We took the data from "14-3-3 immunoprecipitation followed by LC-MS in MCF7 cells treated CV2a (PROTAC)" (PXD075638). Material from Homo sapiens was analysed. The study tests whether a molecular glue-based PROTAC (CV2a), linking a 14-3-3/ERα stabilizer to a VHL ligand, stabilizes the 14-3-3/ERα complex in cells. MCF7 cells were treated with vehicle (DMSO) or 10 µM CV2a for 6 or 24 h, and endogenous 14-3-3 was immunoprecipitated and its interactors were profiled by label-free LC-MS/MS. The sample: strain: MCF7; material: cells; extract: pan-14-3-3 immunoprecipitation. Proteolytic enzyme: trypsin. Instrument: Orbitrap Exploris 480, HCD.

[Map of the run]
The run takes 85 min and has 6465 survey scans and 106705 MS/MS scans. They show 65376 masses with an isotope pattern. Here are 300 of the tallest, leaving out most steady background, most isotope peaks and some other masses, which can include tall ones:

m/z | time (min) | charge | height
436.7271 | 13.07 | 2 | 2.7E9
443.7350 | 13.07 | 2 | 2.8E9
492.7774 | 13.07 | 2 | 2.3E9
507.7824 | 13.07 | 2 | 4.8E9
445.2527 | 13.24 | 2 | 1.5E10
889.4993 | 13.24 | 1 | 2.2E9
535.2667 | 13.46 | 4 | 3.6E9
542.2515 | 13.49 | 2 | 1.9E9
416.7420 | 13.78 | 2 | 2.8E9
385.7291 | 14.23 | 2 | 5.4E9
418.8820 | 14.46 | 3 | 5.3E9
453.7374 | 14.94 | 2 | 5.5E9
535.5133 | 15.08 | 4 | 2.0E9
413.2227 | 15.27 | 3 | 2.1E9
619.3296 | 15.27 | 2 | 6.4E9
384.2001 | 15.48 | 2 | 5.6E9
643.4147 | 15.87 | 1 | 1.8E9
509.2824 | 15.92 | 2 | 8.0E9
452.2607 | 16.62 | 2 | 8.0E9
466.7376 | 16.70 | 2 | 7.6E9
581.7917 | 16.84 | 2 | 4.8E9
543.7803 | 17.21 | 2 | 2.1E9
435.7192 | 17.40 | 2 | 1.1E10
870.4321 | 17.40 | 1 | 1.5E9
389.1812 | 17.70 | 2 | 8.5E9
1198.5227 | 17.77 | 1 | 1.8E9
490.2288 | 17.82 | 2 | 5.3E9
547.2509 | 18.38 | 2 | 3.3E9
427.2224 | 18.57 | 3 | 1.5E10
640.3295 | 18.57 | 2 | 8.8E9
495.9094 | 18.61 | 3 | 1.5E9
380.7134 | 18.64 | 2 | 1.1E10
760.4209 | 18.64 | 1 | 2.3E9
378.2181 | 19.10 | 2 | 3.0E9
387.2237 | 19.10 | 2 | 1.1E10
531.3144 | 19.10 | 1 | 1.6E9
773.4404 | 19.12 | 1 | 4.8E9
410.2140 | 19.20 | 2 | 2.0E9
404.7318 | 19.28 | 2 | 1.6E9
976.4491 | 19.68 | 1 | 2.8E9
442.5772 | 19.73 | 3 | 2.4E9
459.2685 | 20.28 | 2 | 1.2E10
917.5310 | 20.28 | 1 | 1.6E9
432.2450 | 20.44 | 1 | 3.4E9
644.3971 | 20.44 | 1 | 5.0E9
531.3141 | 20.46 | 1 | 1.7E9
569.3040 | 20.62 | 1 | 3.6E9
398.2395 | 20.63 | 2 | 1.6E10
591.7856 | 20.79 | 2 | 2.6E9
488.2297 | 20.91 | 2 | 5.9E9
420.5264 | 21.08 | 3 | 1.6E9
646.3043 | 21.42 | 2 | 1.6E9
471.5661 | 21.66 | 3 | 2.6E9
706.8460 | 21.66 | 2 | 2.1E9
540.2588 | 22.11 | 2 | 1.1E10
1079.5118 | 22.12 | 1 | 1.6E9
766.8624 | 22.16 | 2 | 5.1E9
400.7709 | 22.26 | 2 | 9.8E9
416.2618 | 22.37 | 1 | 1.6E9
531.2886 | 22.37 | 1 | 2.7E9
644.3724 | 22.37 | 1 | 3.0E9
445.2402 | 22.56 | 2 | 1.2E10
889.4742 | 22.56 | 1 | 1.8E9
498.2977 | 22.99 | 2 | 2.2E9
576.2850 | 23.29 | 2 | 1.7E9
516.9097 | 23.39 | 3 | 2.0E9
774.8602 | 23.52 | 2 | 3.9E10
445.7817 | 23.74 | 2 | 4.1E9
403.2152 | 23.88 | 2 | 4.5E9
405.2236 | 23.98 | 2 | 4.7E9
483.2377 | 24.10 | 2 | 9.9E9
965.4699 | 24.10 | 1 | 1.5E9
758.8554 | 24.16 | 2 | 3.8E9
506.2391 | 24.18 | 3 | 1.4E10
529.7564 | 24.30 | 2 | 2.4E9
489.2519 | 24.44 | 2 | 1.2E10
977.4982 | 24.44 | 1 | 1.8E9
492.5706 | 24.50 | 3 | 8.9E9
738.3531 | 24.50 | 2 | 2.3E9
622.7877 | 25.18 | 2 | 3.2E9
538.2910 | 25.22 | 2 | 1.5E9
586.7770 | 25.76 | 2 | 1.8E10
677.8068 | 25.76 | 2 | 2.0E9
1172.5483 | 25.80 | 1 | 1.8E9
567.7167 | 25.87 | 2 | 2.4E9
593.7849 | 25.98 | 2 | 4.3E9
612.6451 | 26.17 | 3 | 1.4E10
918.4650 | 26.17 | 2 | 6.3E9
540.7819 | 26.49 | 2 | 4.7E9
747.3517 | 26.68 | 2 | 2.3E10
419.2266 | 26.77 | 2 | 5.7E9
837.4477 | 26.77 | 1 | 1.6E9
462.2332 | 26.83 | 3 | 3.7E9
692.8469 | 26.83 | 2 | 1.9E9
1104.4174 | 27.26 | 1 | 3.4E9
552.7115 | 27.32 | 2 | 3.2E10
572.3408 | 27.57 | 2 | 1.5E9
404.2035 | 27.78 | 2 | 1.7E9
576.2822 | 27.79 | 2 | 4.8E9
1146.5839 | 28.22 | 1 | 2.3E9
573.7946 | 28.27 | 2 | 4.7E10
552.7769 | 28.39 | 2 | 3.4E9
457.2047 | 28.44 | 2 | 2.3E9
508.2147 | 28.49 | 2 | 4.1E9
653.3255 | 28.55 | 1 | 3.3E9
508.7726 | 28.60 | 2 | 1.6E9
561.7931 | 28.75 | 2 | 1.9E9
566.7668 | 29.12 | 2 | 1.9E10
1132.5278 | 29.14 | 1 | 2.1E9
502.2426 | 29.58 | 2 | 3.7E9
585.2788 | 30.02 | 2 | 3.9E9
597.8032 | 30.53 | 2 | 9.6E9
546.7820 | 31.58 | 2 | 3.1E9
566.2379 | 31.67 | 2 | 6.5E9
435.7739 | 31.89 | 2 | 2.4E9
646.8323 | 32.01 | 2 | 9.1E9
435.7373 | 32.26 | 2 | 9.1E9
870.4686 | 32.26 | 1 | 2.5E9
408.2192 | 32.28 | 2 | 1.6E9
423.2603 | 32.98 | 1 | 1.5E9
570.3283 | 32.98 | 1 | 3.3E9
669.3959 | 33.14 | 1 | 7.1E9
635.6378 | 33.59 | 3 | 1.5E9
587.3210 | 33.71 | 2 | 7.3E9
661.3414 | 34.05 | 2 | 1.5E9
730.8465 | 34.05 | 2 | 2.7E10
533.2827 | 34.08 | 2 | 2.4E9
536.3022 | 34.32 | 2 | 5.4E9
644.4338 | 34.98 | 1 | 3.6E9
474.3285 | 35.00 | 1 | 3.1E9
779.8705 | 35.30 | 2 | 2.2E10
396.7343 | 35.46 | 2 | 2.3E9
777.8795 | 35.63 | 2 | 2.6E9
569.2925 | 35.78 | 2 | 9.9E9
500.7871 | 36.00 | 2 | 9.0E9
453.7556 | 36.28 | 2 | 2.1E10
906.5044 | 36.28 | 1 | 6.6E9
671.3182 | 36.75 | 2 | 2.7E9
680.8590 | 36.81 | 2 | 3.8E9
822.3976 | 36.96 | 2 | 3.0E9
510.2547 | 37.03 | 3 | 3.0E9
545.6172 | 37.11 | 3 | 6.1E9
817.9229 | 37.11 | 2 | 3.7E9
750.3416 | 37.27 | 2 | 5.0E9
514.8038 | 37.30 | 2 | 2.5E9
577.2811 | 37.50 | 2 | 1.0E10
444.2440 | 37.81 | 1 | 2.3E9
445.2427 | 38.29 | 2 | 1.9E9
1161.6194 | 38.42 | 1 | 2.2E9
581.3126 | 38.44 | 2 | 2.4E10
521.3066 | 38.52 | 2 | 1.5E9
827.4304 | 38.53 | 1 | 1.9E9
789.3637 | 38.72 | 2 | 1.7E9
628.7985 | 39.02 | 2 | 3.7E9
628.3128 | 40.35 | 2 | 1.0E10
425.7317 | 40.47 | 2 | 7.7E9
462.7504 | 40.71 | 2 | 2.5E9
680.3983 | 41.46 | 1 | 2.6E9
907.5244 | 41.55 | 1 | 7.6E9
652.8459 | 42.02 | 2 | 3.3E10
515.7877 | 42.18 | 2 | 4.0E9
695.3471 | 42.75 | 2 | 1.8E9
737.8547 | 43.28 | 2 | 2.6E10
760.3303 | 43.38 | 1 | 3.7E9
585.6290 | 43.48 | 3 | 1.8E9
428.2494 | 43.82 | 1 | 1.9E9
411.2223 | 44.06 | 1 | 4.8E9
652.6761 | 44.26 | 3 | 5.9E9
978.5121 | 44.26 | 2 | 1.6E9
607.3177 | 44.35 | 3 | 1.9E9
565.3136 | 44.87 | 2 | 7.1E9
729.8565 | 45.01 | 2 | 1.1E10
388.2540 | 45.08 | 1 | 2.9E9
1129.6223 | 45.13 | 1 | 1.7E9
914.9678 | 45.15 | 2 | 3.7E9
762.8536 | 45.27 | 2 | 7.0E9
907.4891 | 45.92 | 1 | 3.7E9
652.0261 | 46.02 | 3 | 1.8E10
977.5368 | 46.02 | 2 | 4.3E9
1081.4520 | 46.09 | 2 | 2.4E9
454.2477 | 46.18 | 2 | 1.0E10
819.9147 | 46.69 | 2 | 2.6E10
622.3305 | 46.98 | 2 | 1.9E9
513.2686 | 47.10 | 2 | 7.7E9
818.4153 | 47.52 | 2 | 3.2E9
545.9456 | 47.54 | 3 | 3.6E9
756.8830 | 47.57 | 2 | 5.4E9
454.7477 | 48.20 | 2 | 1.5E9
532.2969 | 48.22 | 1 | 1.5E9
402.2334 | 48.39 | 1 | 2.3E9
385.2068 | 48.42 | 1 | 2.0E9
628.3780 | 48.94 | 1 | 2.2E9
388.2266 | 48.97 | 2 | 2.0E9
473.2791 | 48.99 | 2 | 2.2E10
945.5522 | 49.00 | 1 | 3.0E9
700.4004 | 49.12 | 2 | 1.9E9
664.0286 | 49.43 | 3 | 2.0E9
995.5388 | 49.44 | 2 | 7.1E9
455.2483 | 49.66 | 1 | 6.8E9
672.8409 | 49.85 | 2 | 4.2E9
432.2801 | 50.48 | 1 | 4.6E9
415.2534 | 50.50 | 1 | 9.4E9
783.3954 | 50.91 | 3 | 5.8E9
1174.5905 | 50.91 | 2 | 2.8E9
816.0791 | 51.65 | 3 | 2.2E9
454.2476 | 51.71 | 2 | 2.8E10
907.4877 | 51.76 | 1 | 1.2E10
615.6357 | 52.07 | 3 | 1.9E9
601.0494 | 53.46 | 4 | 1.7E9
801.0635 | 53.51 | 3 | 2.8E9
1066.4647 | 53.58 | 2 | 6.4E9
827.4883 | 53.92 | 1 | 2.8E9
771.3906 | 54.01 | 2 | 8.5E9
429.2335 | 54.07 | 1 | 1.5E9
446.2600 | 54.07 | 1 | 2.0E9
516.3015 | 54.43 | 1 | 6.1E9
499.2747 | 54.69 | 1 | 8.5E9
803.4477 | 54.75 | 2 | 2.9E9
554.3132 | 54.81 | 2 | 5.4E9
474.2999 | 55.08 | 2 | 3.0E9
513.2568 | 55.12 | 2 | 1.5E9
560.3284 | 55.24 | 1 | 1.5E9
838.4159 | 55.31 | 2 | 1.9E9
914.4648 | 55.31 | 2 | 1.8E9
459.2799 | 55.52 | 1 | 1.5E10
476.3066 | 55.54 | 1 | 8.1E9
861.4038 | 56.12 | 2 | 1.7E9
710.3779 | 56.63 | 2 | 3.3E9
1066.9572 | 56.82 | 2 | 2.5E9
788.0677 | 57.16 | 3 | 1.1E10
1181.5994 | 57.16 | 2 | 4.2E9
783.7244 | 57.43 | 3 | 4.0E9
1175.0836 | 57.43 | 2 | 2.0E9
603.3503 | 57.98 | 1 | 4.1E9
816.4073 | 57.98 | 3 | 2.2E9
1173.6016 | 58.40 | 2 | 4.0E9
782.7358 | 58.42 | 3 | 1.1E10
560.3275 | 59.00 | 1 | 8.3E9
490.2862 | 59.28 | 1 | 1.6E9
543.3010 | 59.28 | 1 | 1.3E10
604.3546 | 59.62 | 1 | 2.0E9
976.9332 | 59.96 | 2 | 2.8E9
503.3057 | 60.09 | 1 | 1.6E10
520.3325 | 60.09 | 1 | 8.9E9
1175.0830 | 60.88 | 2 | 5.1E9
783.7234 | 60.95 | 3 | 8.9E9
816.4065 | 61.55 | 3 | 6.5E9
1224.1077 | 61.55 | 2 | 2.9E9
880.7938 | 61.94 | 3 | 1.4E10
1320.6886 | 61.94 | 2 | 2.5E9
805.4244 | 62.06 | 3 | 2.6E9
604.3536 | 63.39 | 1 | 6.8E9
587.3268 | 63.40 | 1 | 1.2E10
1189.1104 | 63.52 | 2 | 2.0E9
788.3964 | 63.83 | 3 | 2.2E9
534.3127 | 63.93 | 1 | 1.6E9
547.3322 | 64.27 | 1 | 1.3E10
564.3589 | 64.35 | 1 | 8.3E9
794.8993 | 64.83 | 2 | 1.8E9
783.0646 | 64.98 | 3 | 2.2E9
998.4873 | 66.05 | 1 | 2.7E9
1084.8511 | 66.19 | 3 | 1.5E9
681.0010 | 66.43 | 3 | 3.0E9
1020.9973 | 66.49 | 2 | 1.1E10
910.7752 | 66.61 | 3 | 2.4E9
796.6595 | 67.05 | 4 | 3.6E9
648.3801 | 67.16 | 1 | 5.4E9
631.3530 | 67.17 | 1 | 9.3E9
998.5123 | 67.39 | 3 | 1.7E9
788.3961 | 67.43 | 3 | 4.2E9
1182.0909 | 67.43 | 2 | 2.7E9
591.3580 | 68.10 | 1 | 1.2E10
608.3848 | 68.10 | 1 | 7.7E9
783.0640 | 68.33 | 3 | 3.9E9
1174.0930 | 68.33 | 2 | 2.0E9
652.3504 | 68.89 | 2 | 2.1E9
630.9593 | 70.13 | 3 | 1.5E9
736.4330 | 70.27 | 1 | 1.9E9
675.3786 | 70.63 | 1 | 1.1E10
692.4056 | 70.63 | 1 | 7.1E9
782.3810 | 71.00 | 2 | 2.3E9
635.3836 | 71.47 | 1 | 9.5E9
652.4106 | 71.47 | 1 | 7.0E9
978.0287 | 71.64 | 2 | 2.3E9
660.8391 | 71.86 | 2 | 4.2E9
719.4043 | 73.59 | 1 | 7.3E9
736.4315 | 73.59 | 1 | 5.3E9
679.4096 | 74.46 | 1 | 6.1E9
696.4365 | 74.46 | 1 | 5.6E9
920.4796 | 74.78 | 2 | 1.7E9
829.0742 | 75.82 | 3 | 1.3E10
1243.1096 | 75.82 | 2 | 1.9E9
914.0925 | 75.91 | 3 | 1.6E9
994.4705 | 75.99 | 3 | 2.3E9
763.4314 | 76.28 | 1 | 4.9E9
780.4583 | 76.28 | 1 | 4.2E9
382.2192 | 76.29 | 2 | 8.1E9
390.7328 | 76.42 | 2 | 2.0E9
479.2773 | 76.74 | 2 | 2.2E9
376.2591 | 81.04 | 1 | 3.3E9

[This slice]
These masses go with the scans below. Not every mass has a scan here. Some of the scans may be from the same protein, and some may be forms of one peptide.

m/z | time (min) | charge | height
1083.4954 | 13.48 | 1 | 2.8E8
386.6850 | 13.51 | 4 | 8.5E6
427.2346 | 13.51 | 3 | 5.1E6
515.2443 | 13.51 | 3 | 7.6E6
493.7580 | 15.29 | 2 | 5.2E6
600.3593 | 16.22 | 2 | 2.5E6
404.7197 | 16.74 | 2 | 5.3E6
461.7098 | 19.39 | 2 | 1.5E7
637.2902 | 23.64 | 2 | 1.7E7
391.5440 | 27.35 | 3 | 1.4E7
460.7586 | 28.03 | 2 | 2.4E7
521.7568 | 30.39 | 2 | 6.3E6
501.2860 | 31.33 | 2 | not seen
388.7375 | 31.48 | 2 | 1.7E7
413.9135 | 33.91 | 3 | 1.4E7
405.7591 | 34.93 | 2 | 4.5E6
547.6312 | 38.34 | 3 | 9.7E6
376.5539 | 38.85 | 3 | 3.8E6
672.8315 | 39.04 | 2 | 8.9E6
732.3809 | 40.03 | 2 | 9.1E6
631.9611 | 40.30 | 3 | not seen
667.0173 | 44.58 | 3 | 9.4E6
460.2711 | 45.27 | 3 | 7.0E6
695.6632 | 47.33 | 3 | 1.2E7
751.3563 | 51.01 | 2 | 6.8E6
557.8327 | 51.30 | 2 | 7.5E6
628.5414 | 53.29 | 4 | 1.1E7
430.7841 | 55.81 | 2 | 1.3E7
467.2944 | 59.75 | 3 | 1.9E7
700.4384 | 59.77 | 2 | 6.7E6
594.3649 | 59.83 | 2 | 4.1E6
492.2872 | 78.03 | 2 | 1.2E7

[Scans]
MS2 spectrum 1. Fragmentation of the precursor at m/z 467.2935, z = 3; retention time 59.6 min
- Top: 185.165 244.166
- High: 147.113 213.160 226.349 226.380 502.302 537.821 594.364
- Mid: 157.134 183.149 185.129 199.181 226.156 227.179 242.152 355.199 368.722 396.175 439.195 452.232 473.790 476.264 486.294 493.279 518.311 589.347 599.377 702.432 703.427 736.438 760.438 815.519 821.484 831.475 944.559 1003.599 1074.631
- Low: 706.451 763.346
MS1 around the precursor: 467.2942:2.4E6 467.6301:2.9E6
Candidate: VLLAGPLHILEPK
Confidence: confident, 99%
Lower-ranked matches: nothing close
Annotation: 147.113 (y1); 157.134 (int(LA-CO)); 185.129 (int(LA)); 185.165 (a2); 213.160 (b2); 226.156 (y2-H2O); 242.152 (int(LAG)); 244.166 (y2); 355.199 (y3-H2O); 368.722 (y6^2+); 473.790 (y8^2+); 486.294 (y4); 493.279 (int(HILE)); 502.302 (y9^2+); 537.821 (y10^2+); 594.364 (y11^2+); 599.377 (y5); 736.438 (y6); 1003.599 (y9); 1074.631 (y10)

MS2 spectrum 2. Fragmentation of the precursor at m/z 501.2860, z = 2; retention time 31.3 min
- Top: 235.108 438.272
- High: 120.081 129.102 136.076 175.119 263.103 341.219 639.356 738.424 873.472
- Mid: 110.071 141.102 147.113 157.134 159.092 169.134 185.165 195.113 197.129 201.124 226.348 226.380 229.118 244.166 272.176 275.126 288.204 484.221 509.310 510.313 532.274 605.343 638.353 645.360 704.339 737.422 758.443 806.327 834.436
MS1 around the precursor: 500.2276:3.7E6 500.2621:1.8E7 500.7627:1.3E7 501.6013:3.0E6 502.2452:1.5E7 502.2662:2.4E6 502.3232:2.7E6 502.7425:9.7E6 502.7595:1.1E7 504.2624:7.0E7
Candidate: KDLLEIDR
Confidence: fairly confident, 90%
Lower-ranked matches: nothing close
Annotation: 175.119 (y1); 532.274 (y4); 645.360 (y5); 758.443 (y6); 873.472 (y7)
Another precursor seems to contribute: DFVEAPPPK, charge 2, m/z 500.26; its peaks: 147.113 (y1); 244.166 (y2); 263.103 (b2); 341.219 (y3); 438.272 (y4); 509.310 (y5); 638.353 (y6); 737.422 (y7)

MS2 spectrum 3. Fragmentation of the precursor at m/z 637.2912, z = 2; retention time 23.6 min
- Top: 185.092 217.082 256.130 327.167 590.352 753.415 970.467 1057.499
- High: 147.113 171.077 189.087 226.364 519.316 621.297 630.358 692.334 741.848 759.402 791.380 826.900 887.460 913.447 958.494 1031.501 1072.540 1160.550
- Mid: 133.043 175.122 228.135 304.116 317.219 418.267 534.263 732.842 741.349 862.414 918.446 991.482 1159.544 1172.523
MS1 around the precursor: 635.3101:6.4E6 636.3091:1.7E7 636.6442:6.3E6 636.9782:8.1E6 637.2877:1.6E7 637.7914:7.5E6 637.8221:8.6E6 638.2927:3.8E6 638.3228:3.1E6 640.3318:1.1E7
Candidate: TDSGC(cam)YATTGLK
Confidence: confident, 99%
Lower-ranked matches: nothing close
Annotation: 133.043 (imm(C(cam))); 147.113 (y1); 189.087 (a2); 217.082 (b2); 304.116 (b3); 317.219 (y3); 418.267 (y4); 519.316 (y5); 590.352 (y6); 753.415 (y7); 913.447 (y8); 970.467 (y9); 1057.499 (y10); 1172.523 (y11)
Another precursor seems to contribute: TTNAQEAEAAIR, charge 2, m/z 637.82; its peaks: 630.358 (y6); 759.402 (y7); 887.460 (y8); 958.494 (y9); 1072.540 (y10)

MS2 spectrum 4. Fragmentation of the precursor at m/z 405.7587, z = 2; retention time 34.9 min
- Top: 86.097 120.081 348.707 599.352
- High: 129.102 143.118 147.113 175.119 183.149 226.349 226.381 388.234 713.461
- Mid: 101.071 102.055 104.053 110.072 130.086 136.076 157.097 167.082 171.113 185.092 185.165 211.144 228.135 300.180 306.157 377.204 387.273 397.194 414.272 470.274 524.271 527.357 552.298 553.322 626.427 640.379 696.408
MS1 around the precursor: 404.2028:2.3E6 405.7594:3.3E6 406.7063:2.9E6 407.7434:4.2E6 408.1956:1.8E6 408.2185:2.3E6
Candidate: PSVLGPLK
Confidence: confident, 99%
Lower-ranked matches: nothing close
Annotation: 86.097 (imm(L/I)); 129.102 (y1-H2O); 130.086 (y1-NH3); 147.113 (y1); 157.097 (a2); 167.082 (b2-H2O); 185.092 (b2); 414.272 (y4); 527.357 (y5); 626.427 (y6); 713.461 (y7)

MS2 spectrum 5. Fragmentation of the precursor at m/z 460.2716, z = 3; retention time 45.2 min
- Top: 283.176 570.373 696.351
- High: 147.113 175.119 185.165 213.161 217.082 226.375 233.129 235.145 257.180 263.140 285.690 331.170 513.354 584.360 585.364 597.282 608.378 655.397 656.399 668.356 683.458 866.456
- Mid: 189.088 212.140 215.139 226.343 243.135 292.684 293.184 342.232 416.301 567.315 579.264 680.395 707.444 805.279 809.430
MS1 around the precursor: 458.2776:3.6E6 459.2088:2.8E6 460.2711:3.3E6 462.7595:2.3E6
Candidate: C(pyrocam)IRPSVLGPLKR
Confidence: leaning, 70%
Lower-ranked matches: nothing close
Annotation: 175.119 (y1); 185.165 (int(VL-CO)); 213.161 (int(VL)); 257.180 (y4^2+); 285.690 (y5^2+); 342.232 (y6^2+); 416.301 (y3); 513.354 (y4); 570.373 (y5); 597.282 (b5); 668.356 (a6); 683.458 (y6); 696.351 (b6); 809.430 (b7); 866.456 (b8)

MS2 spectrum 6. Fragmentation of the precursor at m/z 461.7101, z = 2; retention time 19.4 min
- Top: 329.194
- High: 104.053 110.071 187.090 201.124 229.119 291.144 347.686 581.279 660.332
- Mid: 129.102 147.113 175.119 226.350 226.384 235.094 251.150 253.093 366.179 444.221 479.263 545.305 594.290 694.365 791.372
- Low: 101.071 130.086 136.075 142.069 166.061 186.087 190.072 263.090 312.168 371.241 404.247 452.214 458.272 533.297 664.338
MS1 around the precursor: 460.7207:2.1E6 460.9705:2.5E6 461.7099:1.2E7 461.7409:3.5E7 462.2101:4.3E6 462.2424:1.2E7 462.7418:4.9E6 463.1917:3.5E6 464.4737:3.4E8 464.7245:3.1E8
Candidate: MMDSSPVR
Confidence: confident, 99%
Lower-ranked matches: nothing close
Annotation: 104.053 (imm(M)); 175.119 (y1); 235.094 (a2); 263.090 (b2); 371.241 (y3); 458.272 (y4); 545.305 (y5); 660.332 (y6); 791.372 (y7)
Another precursor seems to contribute: DIIHDPGR, charge 2, m/z 461.74; its peaks: 229.119 (b2); 329.194 (y3); 444.221 (y4); 479.263 (b4); 581.279 (y5); 594.290 (b5); 694.365 (y6)

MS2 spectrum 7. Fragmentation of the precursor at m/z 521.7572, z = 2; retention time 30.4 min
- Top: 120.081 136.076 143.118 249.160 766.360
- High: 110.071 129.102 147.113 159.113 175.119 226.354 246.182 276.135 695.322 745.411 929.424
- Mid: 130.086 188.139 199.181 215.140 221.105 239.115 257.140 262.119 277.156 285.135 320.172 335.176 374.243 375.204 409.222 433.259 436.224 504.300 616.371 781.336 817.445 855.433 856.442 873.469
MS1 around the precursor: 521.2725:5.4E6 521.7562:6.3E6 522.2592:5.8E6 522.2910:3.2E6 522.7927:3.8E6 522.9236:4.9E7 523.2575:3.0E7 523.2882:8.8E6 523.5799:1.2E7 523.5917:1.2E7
Candidate: LYAMQTGMK
Confidence: confident, 99%
Lower-ranked matches: nothing close
Annotation: 129.102 (y1-H2O); 130.086 (y1-NH3); 136.076 (imm(Y)); 147.113 (y1); 249.160 (a2); 277.156 (b2); 335.176 (y3); 436.224 (y4); 695.322 (y6); 766.360 (y7); 929.424 (y8)

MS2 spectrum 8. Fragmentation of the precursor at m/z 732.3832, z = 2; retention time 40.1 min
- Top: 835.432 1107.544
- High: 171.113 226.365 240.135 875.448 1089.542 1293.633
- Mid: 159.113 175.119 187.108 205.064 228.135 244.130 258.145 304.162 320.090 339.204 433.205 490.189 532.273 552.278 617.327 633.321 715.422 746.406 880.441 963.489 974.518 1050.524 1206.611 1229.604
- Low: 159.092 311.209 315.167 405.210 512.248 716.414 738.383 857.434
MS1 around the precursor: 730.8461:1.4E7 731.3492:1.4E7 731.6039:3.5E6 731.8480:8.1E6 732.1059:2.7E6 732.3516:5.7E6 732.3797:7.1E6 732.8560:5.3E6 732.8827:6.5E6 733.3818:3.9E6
Candidate: AVSVGSQPSVFTER
Confidence: fairly confident, 90%
Lower-ranked matches: nothing close
Annotation: 159.113 (int(VS-CO)); 171.113 (b2); 175.119 (y1); 187.108 (int(VS)); 240.135 (b3-H2O); 244.130 (int(SVG)); 258.145 (b3); 304.162 (y2); 339.204 (b4-H2O); 405.210 (y3); 552.278 (y4); 738.383 (y6); 835.432 (y7); 963.489 (y8); 1050.524 (y9); 1089.542 (y10-H2O); 1107.544 (y10); 1206.611 (y11); 1293.633 (y12)
Another precursor seems to contribute: VAGM(ox)DVELTVEER, charge 2, m/z 732.36; its peaks: 228.135 (b3); 433.205 (y3); 532.273 (y4); 633.321 (y5); 746.406 (y6); 875.448 (y7); 974.518 (y8)

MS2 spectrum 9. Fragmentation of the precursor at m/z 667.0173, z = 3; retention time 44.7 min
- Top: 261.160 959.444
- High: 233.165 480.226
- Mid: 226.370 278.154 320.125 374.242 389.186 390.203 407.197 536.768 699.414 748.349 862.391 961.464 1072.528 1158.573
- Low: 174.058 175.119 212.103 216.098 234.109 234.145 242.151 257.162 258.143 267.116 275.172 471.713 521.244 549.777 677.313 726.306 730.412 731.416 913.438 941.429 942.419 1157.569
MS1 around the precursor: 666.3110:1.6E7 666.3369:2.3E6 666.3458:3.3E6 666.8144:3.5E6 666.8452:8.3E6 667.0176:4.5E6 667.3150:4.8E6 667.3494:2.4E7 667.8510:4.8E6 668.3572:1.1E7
Candidate: LNQC(cam)NLQTQTVTVNPIR
Confidence: tentative, 60%
Lower-ranked matches: nothing close
Annotation: 175.119 (y1); 699.414 (y6)

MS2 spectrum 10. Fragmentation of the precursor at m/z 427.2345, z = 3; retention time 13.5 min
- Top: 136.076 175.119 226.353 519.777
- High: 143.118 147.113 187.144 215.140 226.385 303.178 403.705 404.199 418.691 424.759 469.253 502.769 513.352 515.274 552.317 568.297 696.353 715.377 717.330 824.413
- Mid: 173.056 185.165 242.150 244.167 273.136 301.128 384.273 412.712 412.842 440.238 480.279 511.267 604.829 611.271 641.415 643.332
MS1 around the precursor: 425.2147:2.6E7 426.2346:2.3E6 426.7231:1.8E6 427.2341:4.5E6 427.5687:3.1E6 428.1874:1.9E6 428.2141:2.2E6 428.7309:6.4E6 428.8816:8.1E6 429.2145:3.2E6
Candidate: AGLTLQQQHQR
Confidence: confident, 99%
Lower-ranked matches: nothing close
Annotation: 175.119 (y1); 242.150 (b3); 303.178 (y2); 404.199 (y6-NH3^2+); 412.712 (y6^2+); 440.238 (y3); 469.253 (y7^2+); 511.267 (y8-NH3^2+); 519.777 (y8^2+); 568.297 (y4); 604.829 (y10^2+); 696.353 (y5); 824.413 (y6)

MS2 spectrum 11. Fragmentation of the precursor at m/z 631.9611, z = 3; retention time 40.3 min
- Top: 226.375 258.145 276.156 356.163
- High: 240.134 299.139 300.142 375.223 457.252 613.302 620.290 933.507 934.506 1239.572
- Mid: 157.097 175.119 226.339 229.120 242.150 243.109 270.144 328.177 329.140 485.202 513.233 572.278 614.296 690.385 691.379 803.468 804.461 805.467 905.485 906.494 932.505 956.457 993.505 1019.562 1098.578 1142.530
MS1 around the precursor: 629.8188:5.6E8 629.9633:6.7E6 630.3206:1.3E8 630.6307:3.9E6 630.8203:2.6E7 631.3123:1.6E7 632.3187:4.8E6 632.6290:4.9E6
Candidate: (ac)-AGVGDAAAPGEGGGGGVDGPQR
Confidence: fairly confident, 90%
Lower-ranked matches: nothing close
Annotation: 175.119 (y1); 240.134 (int(AAP)); 242.150 (a3); 270.144 (b3); 457.252 (y4); 513.233 (b6); 572.278 (y5); 620.290 (y14^2+); 956.457 (y11); 1142.530 (y13); 1239.572 (y14)

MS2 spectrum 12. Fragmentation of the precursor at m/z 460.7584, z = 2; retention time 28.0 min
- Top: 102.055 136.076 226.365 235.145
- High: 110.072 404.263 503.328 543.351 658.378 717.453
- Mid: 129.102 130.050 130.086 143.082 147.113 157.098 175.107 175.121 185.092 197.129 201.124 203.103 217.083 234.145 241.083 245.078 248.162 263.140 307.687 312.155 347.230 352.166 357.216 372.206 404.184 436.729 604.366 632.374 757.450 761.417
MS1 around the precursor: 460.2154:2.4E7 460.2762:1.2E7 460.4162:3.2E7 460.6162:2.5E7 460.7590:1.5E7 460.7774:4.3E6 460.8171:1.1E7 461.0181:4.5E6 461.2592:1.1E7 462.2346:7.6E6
Candidate: YVDPVISK
Confidence: confident, 99%
Lower-ranked matches: nothing close
Annotation: 129.102 (y1-H2O); 130.086 (y1-NH3); 136.076 (imm(Y)); 147.113 (y1); 234.145 (y2); 235.145 (a2); 263.140 (b2); 312.155 (int(VDP)); 347.230 (y3); 543.351 (y5); 658.378 (y6); 757.450 (y7)
Another precursor seems to contribute: SMHNVTHNLEEDEEEVTKR, charge 5, m/z 460.22; its peaks: 175.121 (y1); 404.263 (y3); 503.328 (y4); 632.374 (y5); 761.417 (y6)

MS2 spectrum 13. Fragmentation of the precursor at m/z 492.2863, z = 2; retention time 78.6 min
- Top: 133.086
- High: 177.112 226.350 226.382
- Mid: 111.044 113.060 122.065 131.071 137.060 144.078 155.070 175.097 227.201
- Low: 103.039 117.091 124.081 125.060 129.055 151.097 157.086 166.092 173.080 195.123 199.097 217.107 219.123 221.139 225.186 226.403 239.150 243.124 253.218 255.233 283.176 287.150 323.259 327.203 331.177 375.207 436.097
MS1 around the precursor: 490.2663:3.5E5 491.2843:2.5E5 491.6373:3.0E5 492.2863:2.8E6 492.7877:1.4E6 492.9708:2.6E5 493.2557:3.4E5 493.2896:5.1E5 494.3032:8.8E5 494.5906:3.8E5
Candidate: none found

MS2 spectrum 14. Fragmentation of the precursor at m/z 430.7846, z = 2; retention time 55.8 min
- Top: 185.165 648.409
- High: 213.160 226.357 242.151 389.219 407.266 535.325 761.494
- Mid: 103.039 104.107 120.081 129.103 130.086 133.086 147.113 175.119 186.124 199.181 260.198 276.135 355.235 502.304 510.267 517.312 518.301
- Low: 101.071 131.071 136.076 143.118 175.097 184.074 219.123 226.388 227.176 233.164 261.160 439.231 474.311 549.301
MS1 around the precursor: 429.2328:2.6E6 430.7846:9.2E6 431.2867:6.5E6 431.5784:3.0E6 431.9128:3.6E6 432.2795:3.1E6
Candidate: VLIQFLK
Confidence: confident, 99%
Lower-ranked matches: nothing close
Annotation: 101.071 (imm(Q)); 120.081 (imm(F)); 129.103 (y1-H2O); 130.086 (y1-NH3); 147.113 (y1); 185.165 (a2); 199.181 (int(LI-CO)); 213.160 (b2); 227.176 (int(LI)); 233.164 (int(FL-CO)); 242.151 (int(IQ)); 260.198 (y2); 261.160 (int(FL)); 276.135 (int(QF)); 355.235 (int(LIQ)); 389.219 (int(IQF)); 407.266 (y3); 502.304 (int(LIQF)); 517.312 (y4-H2O); 518.301 (y4-NH3); 535.325 (y4); 648.409 (y5); 761.494 (y6)

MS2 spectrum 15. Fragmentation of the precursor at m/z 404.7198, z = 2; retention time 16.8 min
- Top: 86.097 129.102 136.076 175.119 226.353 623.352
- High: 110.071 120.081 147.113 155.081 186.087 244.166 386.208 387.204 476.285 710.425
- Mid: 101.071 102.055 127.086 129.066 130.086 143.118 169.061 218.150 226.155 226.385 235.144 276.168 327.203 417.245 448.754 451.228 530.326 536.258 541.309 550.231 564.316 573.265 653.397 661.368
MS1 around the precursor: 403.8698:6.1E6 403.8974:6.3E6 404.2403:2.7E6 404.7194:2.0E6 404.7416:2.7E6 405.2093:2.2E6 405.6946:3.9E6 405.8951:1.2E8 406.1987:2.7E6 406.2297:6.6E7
Candidate: GQFTTVR
Confidence: fairly confident, 85%
Lower-ranked matches: nothing close
Annotation: 101.071 (imm(Q)); 120.081 (imm(F)); 169.061 (b2-NH3); 175.119 (y1); 186.087 (b2); 476.285 (y4); 623.352 (y5)

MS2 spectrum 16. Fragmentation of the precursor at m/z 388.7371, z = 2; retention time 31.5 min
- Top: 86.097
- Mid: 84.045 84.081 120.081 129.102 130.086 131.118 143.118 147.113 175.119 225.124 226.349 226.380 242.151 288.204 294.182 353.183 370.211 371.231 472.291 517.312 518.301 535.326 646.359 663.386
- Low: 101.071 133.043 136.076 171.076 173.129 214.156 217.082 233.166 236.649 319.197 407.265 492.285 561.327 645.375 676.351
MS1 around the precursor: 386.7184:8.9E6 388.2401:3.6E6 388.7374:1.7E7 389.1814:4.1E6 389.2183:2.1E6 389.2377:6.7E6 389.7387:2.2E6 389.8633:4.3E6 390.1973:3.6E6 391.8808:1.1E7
Candidate: LGAQFLK
Confidence: tentative, 50%
Lower-ranked matches: nothing close
Annotation: 84.045 (imm(Q-NH3)); 84.081 (imm(K-NH3)); 86.097 (imm(L/I)); 101.071 (imm(Q)); 120.081 (imm(F)); 129.102 (y1-H2O); 130.086 (y1-NH3); 143.118 (a2); 147.113 (y1); 214.156 (a3); 242.151 (b3); 353.183 (b4-NH3); 370.211 (b4); 407.265 (y3); 517.312 (y4-H2O); 518.301 (y4-NH3); 535.326 (y4); 646.359 (y6-NH3); 663.386 (y6)

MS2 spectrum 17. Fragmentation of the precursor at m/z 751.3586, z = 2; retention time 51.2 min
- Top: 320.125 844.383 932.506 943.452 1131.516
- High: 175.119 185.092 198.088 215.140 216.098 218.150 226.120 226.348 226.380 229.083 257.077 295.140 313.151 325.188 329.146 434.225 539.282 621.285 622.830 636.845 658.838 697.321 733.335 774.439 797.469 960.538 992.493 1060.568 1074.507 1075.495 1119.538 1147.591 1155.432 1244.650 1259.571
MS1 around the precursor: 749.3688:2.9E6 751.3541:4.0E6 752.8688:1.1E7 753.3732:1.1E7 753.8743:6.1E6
Candidate: LEQGMVFTEYER
Confidence: fairly confident, 90%
Lower-ranked matches: nothing close
Annotation: 175.119 (y1); 215.140 (a2); 621.285 (y10-H2O^2+); 697.321 (y5); 844.383 (y6); 943.452 (y7); 1074.507 (y8); 1131.516 (y9); 1259.571 (y10)

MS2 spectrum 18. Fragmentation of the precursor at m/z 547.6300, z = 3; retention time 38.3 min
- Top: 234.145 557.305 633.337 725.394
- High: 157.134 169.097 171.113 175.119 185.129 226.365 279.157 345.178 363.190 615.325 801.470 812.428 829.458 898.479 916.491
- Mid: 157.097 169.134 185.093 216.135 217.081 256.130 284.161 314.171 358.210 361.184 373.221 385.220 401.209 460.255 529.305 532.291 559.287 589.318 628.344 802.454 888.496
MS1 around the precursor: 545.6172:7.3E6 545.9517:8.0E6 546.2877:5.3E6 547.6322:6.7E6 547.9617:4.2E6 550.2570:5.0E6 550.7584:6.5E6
Candidate: RIDFTPVSPAPSPTR
Confidence: confident, 99%
Lower-ranked matches: nothing close
Annotation: 157.097 (int(SP-CO)); 169.097 (int(PA)); 175.119 (y1); 185.093 (int(SP)); 256.130 (int(SPA)); 279.157 (y5^2+); 284.161 (int(PVS)); 373.221 (y3); 385.220 (b3); 460.255 (y4); 532.291 (b4); 557.305 (y5); 615.325 (b5-H2O); 628.344 (y6); 633.337 (b5); 725.394 (y7); 812.428 (y8); 829.458 (b7); 888.496 (a8); 898.479 (b8-H2O); 916.491 (b8)

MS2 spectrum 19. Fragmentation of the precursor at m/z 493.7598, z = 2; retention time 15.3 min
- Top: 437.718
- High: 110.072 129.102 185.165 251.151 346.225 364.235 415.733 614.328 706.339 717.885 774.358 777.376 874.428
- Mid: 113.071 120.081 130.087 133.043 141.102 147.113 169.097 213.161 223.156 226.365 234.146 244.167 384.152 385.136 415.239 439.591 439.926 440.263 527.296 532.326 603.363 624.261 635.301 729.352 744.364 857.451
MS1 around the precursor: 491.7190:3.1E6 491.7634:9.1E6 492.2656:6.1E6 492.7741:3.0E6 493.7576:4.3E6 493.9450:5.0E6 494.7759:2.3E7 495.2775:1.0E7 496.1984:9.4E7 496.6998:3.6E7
Candidate: VLC(cam)SSPAPR
Confidence: confident, 99%
Lower-ranked matches: nothing close
Annotation: 133.043 (imm(C(cam))); 185.165 (a2); 213.161 (b2); 440.263 (y4); 527.296 (y5); 614.328 (y6); 774.358 (y7)

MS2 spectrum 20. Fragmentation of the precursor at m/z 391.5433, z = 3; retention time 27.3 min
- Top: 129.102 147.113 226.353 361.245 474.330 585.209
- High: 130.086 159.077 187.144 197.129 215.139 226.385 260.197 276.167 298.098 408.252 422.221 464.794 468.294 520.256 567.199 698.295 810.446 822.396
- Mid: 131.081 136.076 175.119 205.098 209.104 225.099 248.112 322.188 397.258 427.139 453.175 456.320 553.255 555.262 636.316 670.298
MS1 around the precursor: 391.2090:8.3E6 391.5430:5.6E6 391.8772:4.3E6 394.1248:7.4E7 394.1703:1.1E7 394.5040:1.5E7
Candidate: FGSADNIAHLK
Confidence: fairly confident, 90%
Lower-ranked matches: nothing close
Annotation: 129.102 (y1-H2O); 130.086 (y1-NH3); 147.113 (y1); 205.098 (b2); 260.197 (y2); 322.188 (int(IAH)); 397.258 (y3); 468.294 (y4); 810.446 (y7)
Another precursor seems to contribute: C(cam)HETGLLTIK, charge 3, m/z 391.21; its peaks: 298.098 (b2); 361.245 (y3); 427.139 (b3); 474.330 (y4); 585.209 (b5); 698.295 (b6)

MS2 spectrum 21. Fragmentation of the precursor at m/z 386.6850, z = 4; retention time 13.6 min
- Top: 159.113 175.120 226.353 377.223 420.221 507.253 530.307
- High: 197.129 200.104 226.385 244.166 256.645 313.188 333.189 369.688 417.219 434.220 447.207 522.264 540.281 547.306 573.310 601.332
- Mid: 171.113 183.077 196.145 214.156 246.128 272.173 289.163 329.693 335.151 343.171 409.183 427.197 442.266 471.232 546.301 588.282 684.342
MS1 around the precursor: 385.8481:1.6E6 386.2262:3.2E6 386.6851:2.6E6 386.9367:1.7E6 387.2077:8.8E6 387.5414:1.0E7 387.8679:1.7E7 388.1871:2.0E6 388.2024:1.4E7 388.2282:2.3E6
Candidate: SVEDDKEGHLVC(cam)R
Confidence: fairly confident, 90%
Lower-ranked matches: nothing close
Annotation: 159.113 (a2); 175.120 (y1); 335.151 (y2); 427.197 (y7-NH3^2+); 434.220 (y3); 547.306 (y4)

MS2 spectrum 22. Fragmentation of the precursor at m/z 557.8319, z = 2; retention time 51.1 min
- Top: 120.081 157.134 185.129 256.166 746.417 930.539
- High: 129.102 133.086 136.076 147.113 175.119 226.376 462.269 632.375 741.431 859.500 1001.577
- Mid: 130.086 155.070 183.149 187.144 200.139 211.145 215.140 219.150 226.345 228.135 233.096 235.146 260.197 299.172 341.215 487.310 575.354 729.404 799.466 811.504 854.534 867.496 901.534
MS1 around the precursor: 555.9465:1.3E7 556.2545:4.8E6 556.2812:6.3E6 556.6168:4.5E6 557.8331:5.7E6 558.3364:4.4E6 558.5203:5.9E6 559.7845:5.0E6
Candidate: LAALNGLSLSR
Confidence: confident, 99%
Lower-ranked matches: nothing close
Annotation: 157.134 (a2); 175.119 (y1); 185.129 (b2); 200.139 (int(LN-CO)); 228.135 (int(LN)); 256.166 (b3); 299.172 (int(ALN)); 462.269 (y4); 575.354 (y5); 632.375 (y6); 746.417 (y7); 859.500 (y8); 930.539 (y9); 1001.577 (y10)

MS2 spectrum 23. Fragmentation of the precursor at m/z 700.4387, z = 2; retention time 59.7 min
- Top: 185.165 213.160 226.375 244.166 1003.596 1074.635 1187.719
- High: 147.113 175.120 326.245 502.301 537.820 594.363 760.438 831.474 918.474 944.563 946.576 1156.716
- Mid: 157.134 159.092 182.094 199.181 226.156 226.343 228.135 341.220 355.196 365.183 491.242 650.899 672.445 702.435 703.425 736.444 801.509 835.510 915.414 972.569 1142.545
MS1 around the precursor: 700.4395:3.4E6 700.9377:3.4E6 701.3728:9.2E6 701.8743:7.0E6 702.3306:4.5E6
The same neutral mass as scan 1, in a different charge state and at about the same time. The peaks in common include that scan's y1, y2, y6, y9, y9^2+, y10, y10^2+ and y11^2+.
Candidate: VLLAGPLHILEPK
Confidence: confident, 99%
Lower-ranked matches: nothing close
Annotation: 147.113 (y1); 185.165 (a2); 213.160 (b2); 226.156 (y2-H2O); 244.166 (y2); 326.245 (b3); 355.196 (y3-H2O); 502.301 (y9^2+); 537.820 (y10^2+); 594.363 (y11^2+); 650.899 (y12^2+); 736.444 (y6); 946.576 (y8); 1003.596 (y9); 1074.635 (y10); 1156.716 (b11); 1187.719 (y11)

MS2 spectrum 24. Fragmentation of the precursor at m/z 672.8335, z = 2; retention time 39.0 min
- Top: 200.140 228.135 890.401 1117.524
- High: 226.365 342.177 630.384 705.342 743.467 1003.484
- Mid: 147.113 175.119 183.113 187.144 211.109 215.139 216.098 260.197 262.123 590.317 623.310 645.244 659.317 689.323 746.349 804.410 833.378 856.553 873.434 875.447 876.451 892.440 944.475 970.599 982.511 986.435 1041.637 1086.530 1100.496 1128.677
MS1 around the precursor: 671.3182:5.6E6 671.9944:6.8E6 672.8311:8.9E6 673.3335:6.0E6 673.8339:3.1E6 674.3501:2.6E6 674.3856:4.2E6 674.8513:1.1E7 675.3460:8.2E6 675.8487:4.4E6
Candidate: NLNIGSSYAYSR
Confidence: confident, 99%
Lower-ranked matches: nothing close
Annotation: 175.119 (y1); 200.140 (a2); 211.109 (b2-NH3); 228.135 (b2); 342.177 (b3); 659.317 (y5); 746.349 (y6); 833.378 (y7); 890.401 (y8); 1003.484 (y9); 1100.496 (y10-NH3); 1117.524 (y10)

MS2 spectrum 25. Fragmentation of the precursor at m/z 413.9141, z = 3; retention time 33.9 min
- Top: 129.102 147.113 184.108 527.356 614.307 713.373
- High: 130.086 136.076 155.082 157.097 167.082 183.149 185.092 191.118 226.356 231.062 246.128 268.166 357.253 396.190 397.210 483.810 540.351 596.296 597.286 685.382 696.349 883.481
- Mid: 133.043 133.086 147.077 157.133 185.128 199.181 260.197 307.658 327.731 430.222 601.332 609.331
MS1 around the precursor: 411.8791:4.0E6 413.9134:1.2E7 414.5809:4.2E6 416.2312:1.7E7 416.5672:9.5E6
Compared with scan 4, the neutral mass is about 429.22 Da heavier. Recurring here: that scan's y1 and y5. Moved by the same mass: that scan's b2 to 614.307 (b5 here).
Candidate: C(cam)IRPSVLGPLK
Confidence: confident, 99%
Lower-ranked matches: nothing close
Annotation: 129.102 (y1-H2O); 130.086 (y1-NH3); 133.043 (a1); 147.113 (y1); 155.082 (int(GP)); 157.097 (int(PS-CO)); 167.082 (int(PS-H2O)); 185.092 (int(PS)); 246.128 (a2); 260.197 (y2); 268.166 (int(LGP)); 307.658 (b5^2+); 357.253 (y3); 430.222 (b3); 483.810 (y9^2+); 527.356 (y5); 540.351 (y10^2+); 596.296 (b5-H2O); 597.286 (b5-NH3); 614.307 (b5); 685.382 (a6); 696.349 (b6-NH3); 713.373 (b6); 883.481 (b8)

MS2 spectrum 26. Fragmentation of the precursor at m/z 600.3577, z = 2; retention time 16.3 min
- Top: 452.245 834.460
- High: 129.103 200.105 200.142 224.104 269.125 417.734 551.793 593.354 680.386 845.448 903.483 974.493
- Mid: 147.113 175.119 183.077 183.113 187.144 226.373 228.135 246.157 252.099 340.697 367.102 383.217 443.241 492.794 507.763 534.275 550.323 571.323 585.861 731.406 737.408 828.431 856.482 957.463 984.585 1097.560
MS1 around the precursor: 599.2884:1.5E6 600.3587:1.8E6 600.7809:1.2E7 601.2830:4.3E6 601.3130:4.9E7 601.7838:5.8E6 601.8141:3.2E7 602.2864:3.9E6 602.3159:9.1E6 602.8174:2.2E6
Candidate: KRPVSDLLSGK
Confidence: tentative, 60%
Lower-ranked matches: nothing close
Annotation: 129.103 (y1-H2O); 147.113 (y1)

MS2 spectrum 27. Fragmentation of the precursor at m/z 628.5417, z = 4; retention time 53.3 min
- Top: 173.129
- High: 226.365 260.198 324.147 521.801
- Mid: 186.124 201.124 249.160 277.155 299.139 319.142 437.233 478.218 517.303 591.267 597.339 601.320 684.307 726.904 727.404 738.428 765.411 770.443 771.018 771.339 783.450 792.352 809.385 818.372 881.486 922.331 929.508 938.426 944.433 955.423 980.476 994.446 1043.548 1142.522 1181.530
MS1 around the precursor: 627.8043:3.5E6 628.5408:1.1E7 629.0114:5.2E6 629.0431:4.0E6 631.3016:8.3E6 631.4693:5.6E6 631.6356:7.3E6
Candidate: TVWHLQYTDWPEHGC(cam)PEDLK
Confidence: confident, 99%
Lower-ranked matches: nothing close
Annotation: 173.129 (a2); 201.124 (b2); 260.198 (y2); 324.147 (int(WH)); 437.233 (int(WHL)); 478.218 (y8^2+); 591.267 (y10^2+); 601.320 (y5); 684.307 (y11^2+); 765.411 (b6); 771.018 (y18^3+); 792.352 (y13^2+); 818.372 (y7); 955.423 (y8); 994.446 (y16^2+); 1181.530 (y10)

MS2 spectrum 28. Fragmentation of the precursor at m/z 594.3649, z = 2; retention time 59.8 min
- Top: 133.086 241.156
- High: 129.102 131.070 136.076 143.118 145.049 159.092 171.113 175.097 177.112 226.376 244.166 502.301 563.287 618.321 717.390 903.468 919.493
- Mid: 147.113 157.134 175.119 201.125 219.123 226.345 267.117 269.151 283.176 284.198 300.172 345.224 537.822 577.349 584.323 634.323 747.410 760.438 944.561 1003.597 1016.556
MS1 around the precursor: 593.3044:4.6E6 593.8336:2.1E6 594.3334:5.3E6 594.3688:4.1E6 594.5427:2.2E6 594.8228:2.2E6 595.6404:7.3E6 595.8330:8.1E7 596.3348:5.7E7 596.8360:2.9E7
Relative to scan 1, the neutral mass is about 212.14 Da lighter. The peaks in common include scan 1's y1, y2, y9, y9^2+ and y10^2+.
Candidate: LAGPLHILEPK
Confidence: tentative, 50%
Lower-ranked matches: nothing close
Annotation: 129.102 (y1-H2O); 147.113 (y1); 157.134 (a2); 244.166 (y2); 502.301 (y9^2+); 537.822 (y10^2+); 944.561 (b9); 1003.597 (y9)

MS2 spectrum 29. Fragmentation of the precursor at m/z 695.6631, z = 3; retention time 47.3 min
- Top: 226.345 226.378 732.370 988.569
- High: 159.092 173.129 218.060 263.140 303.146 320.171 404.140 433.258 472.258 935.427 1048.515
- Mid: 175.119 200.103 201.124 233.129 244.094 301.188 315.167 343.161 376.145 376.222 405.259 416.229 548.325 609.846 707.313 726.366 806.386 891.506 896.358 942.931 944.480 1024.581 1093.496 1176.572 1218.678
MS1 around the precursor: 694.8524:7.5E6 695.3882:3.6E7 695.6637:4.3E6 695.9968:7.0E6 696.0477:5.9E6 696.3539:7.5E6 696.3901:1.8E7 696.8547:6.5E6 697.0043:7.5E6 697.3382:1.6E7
Candidate: SLSYSFHSPSPYPYPAER
Confidence: fairly confident, 90%
Lower-ranked matches: nothing close
Annotation: 173.129 (a2); 175.119 (y1); 201.124 (b2); 732.370 (y6); 942.931 (y16^2+); 1093.496 (b10); 1176.572 (y10)

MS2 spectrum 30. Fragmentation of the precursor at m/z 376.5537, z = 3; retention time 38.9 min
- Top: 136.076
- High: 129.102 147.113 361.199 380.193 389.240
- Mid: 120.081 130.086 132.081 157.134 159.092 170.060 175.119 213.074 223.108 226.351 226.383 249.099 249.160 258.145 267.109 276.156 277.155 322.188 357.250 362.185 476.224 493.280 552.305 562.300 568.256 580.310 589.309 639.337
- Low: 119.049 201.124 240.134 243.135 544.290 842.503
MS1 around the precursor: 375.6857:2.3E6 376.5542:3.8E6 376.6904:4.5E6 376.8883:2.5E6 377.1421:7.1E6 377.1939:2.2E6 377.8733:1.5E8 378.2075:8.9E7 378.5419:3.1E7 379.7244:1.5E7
Candidate: WVDLEKPLK
Confidence: fairly confident, 90%
Lower-ranked matches: nothing close
Annotation: 129.102 (y1-H2O); 130.086 (y1-NH3); 147.113 (y1); 159.092 (imm(W)); 357.250 (y3); 842.503 (y7)

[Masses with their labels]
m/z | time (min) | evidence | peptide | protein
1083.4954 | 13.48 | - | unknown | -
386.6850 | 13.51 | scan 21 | SVEDDKEGHLVC(cam)R | CLK3
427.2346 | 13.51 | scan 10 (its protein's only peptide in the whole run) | AGLTLQQQHQR | ESR1 (rests on one peptide)
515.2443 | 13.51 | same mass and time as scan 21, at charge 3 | SVEDDKEGHLVC(cam)R | CLK3
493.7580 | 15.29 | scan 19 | VLC(cam)SSPAPR | ZDHHC5
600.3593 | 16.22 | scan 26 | KRPVSDLLSGK (uncertain) | PTPN21, if the peptide is right
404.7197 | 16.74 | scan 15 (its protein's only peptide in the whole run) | GQFTTVR | PRORP (rests on one peptide)
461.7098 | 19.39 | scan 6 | MMDSSPVR | PTPN21
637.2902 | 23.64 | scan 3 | TDSGC(cam)YATTGLK | PTPN21
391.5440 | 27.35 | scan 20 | FGSADNIAHLK | TMCC3 (or a close relative)
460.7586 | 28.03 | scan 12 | YVDPVISK | MAP7
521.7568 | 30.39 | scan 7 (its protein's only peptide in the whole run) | LYAMQTGMK | VTA1 (rests on one peptide)
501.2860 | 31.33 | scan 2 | KDLLEIDR | TAPT1
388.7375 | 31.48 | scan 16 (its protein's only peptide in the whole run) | LGAQFLK (uncertain) | MANSC4, if the peptide is right (rests on one peptide)
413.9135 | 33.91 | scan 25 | C(cam)IRPSVLGPLK | PABIR2 (or a close relative)
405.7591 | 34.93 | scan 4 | PSVLGPLK | PABIR2 (or a close relative)
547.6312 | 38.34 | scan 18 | RIDFTPVSPAPSPTR | PABIR2
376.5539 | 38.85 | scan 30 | WVDLEKPLK | PTPN21
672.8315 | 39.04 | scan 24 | NLNIGSSYAYSR | PTPN21
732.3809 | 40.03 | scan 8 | AVSVGSQPSVFTER | PTPN21
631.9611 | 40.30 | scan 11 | (ac)-AGVGDAAAPGEGGGGGVDGPQR | TAPT1
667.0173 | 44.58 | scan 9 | LNQC(cam)NLQTQTVTVNPIR (uncertain) | PTPN21, if the peptide is right
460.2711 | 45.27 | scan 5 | C(pyrocam)IRPSVLGPLKR (uncertain) | PABIR2 (or a close relative), if the peptide is right
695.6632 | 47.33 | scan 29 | SLSYSFHSPSPYPYPAER | PTPN21
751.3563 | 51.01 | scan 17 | LEQGMVFTEYER | PTPN21
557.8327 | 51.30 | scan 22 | LAALNGLSLSR | PTPN21
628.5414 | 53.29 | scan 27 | TVWHLQYTDWPEHGC(cam)PEDLK | PTPN21
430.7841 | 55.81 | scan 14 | VLIQFLK | PTPN21
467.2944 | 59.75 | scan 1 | VLLAGPLHILEPK | PTPN21
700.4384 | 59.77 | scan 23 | VLLAGPLHILEPK | PTPN21
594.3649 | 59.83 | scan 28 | LAGPLHILEPK (uncertain) | PTPN21, if the peptide is right
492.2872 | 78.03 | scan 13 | unknown | -

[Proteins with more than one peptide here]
- Scans 1, 3, 6, 8, 14, 17, 22, 23, 24, 27, 29 and 30: 11 peptides of Tyrosine-protein phosphatase non-receptor type 21 (PTPN21, Q16825). These scans cover residues 77-85, 474-485, 513-530, 668-681, 749-761, 771-778, 854-864, 891-902, 1034-1045, 1056-1075 and 1163-1169 of its 1174 residues. Scans 9, 26 and 28 may belong here too.
- Scans 2 and 11: 2 peptides of Transmembrane anterior posterior transformation protein 1 homolog (TAPT1, Q6NXT6). These scans cover residues 2-23 and 551-558 of its 567 residues.
- Scans 4, 18 and 25: 3 peptides of PABIR family member 2 (PABIR2, Q7Z309). These scans cover residues 108-122 and 155-165 of its 247 residues. 2 of the peptides could also come from a close relative. Scan 5 may belong here too.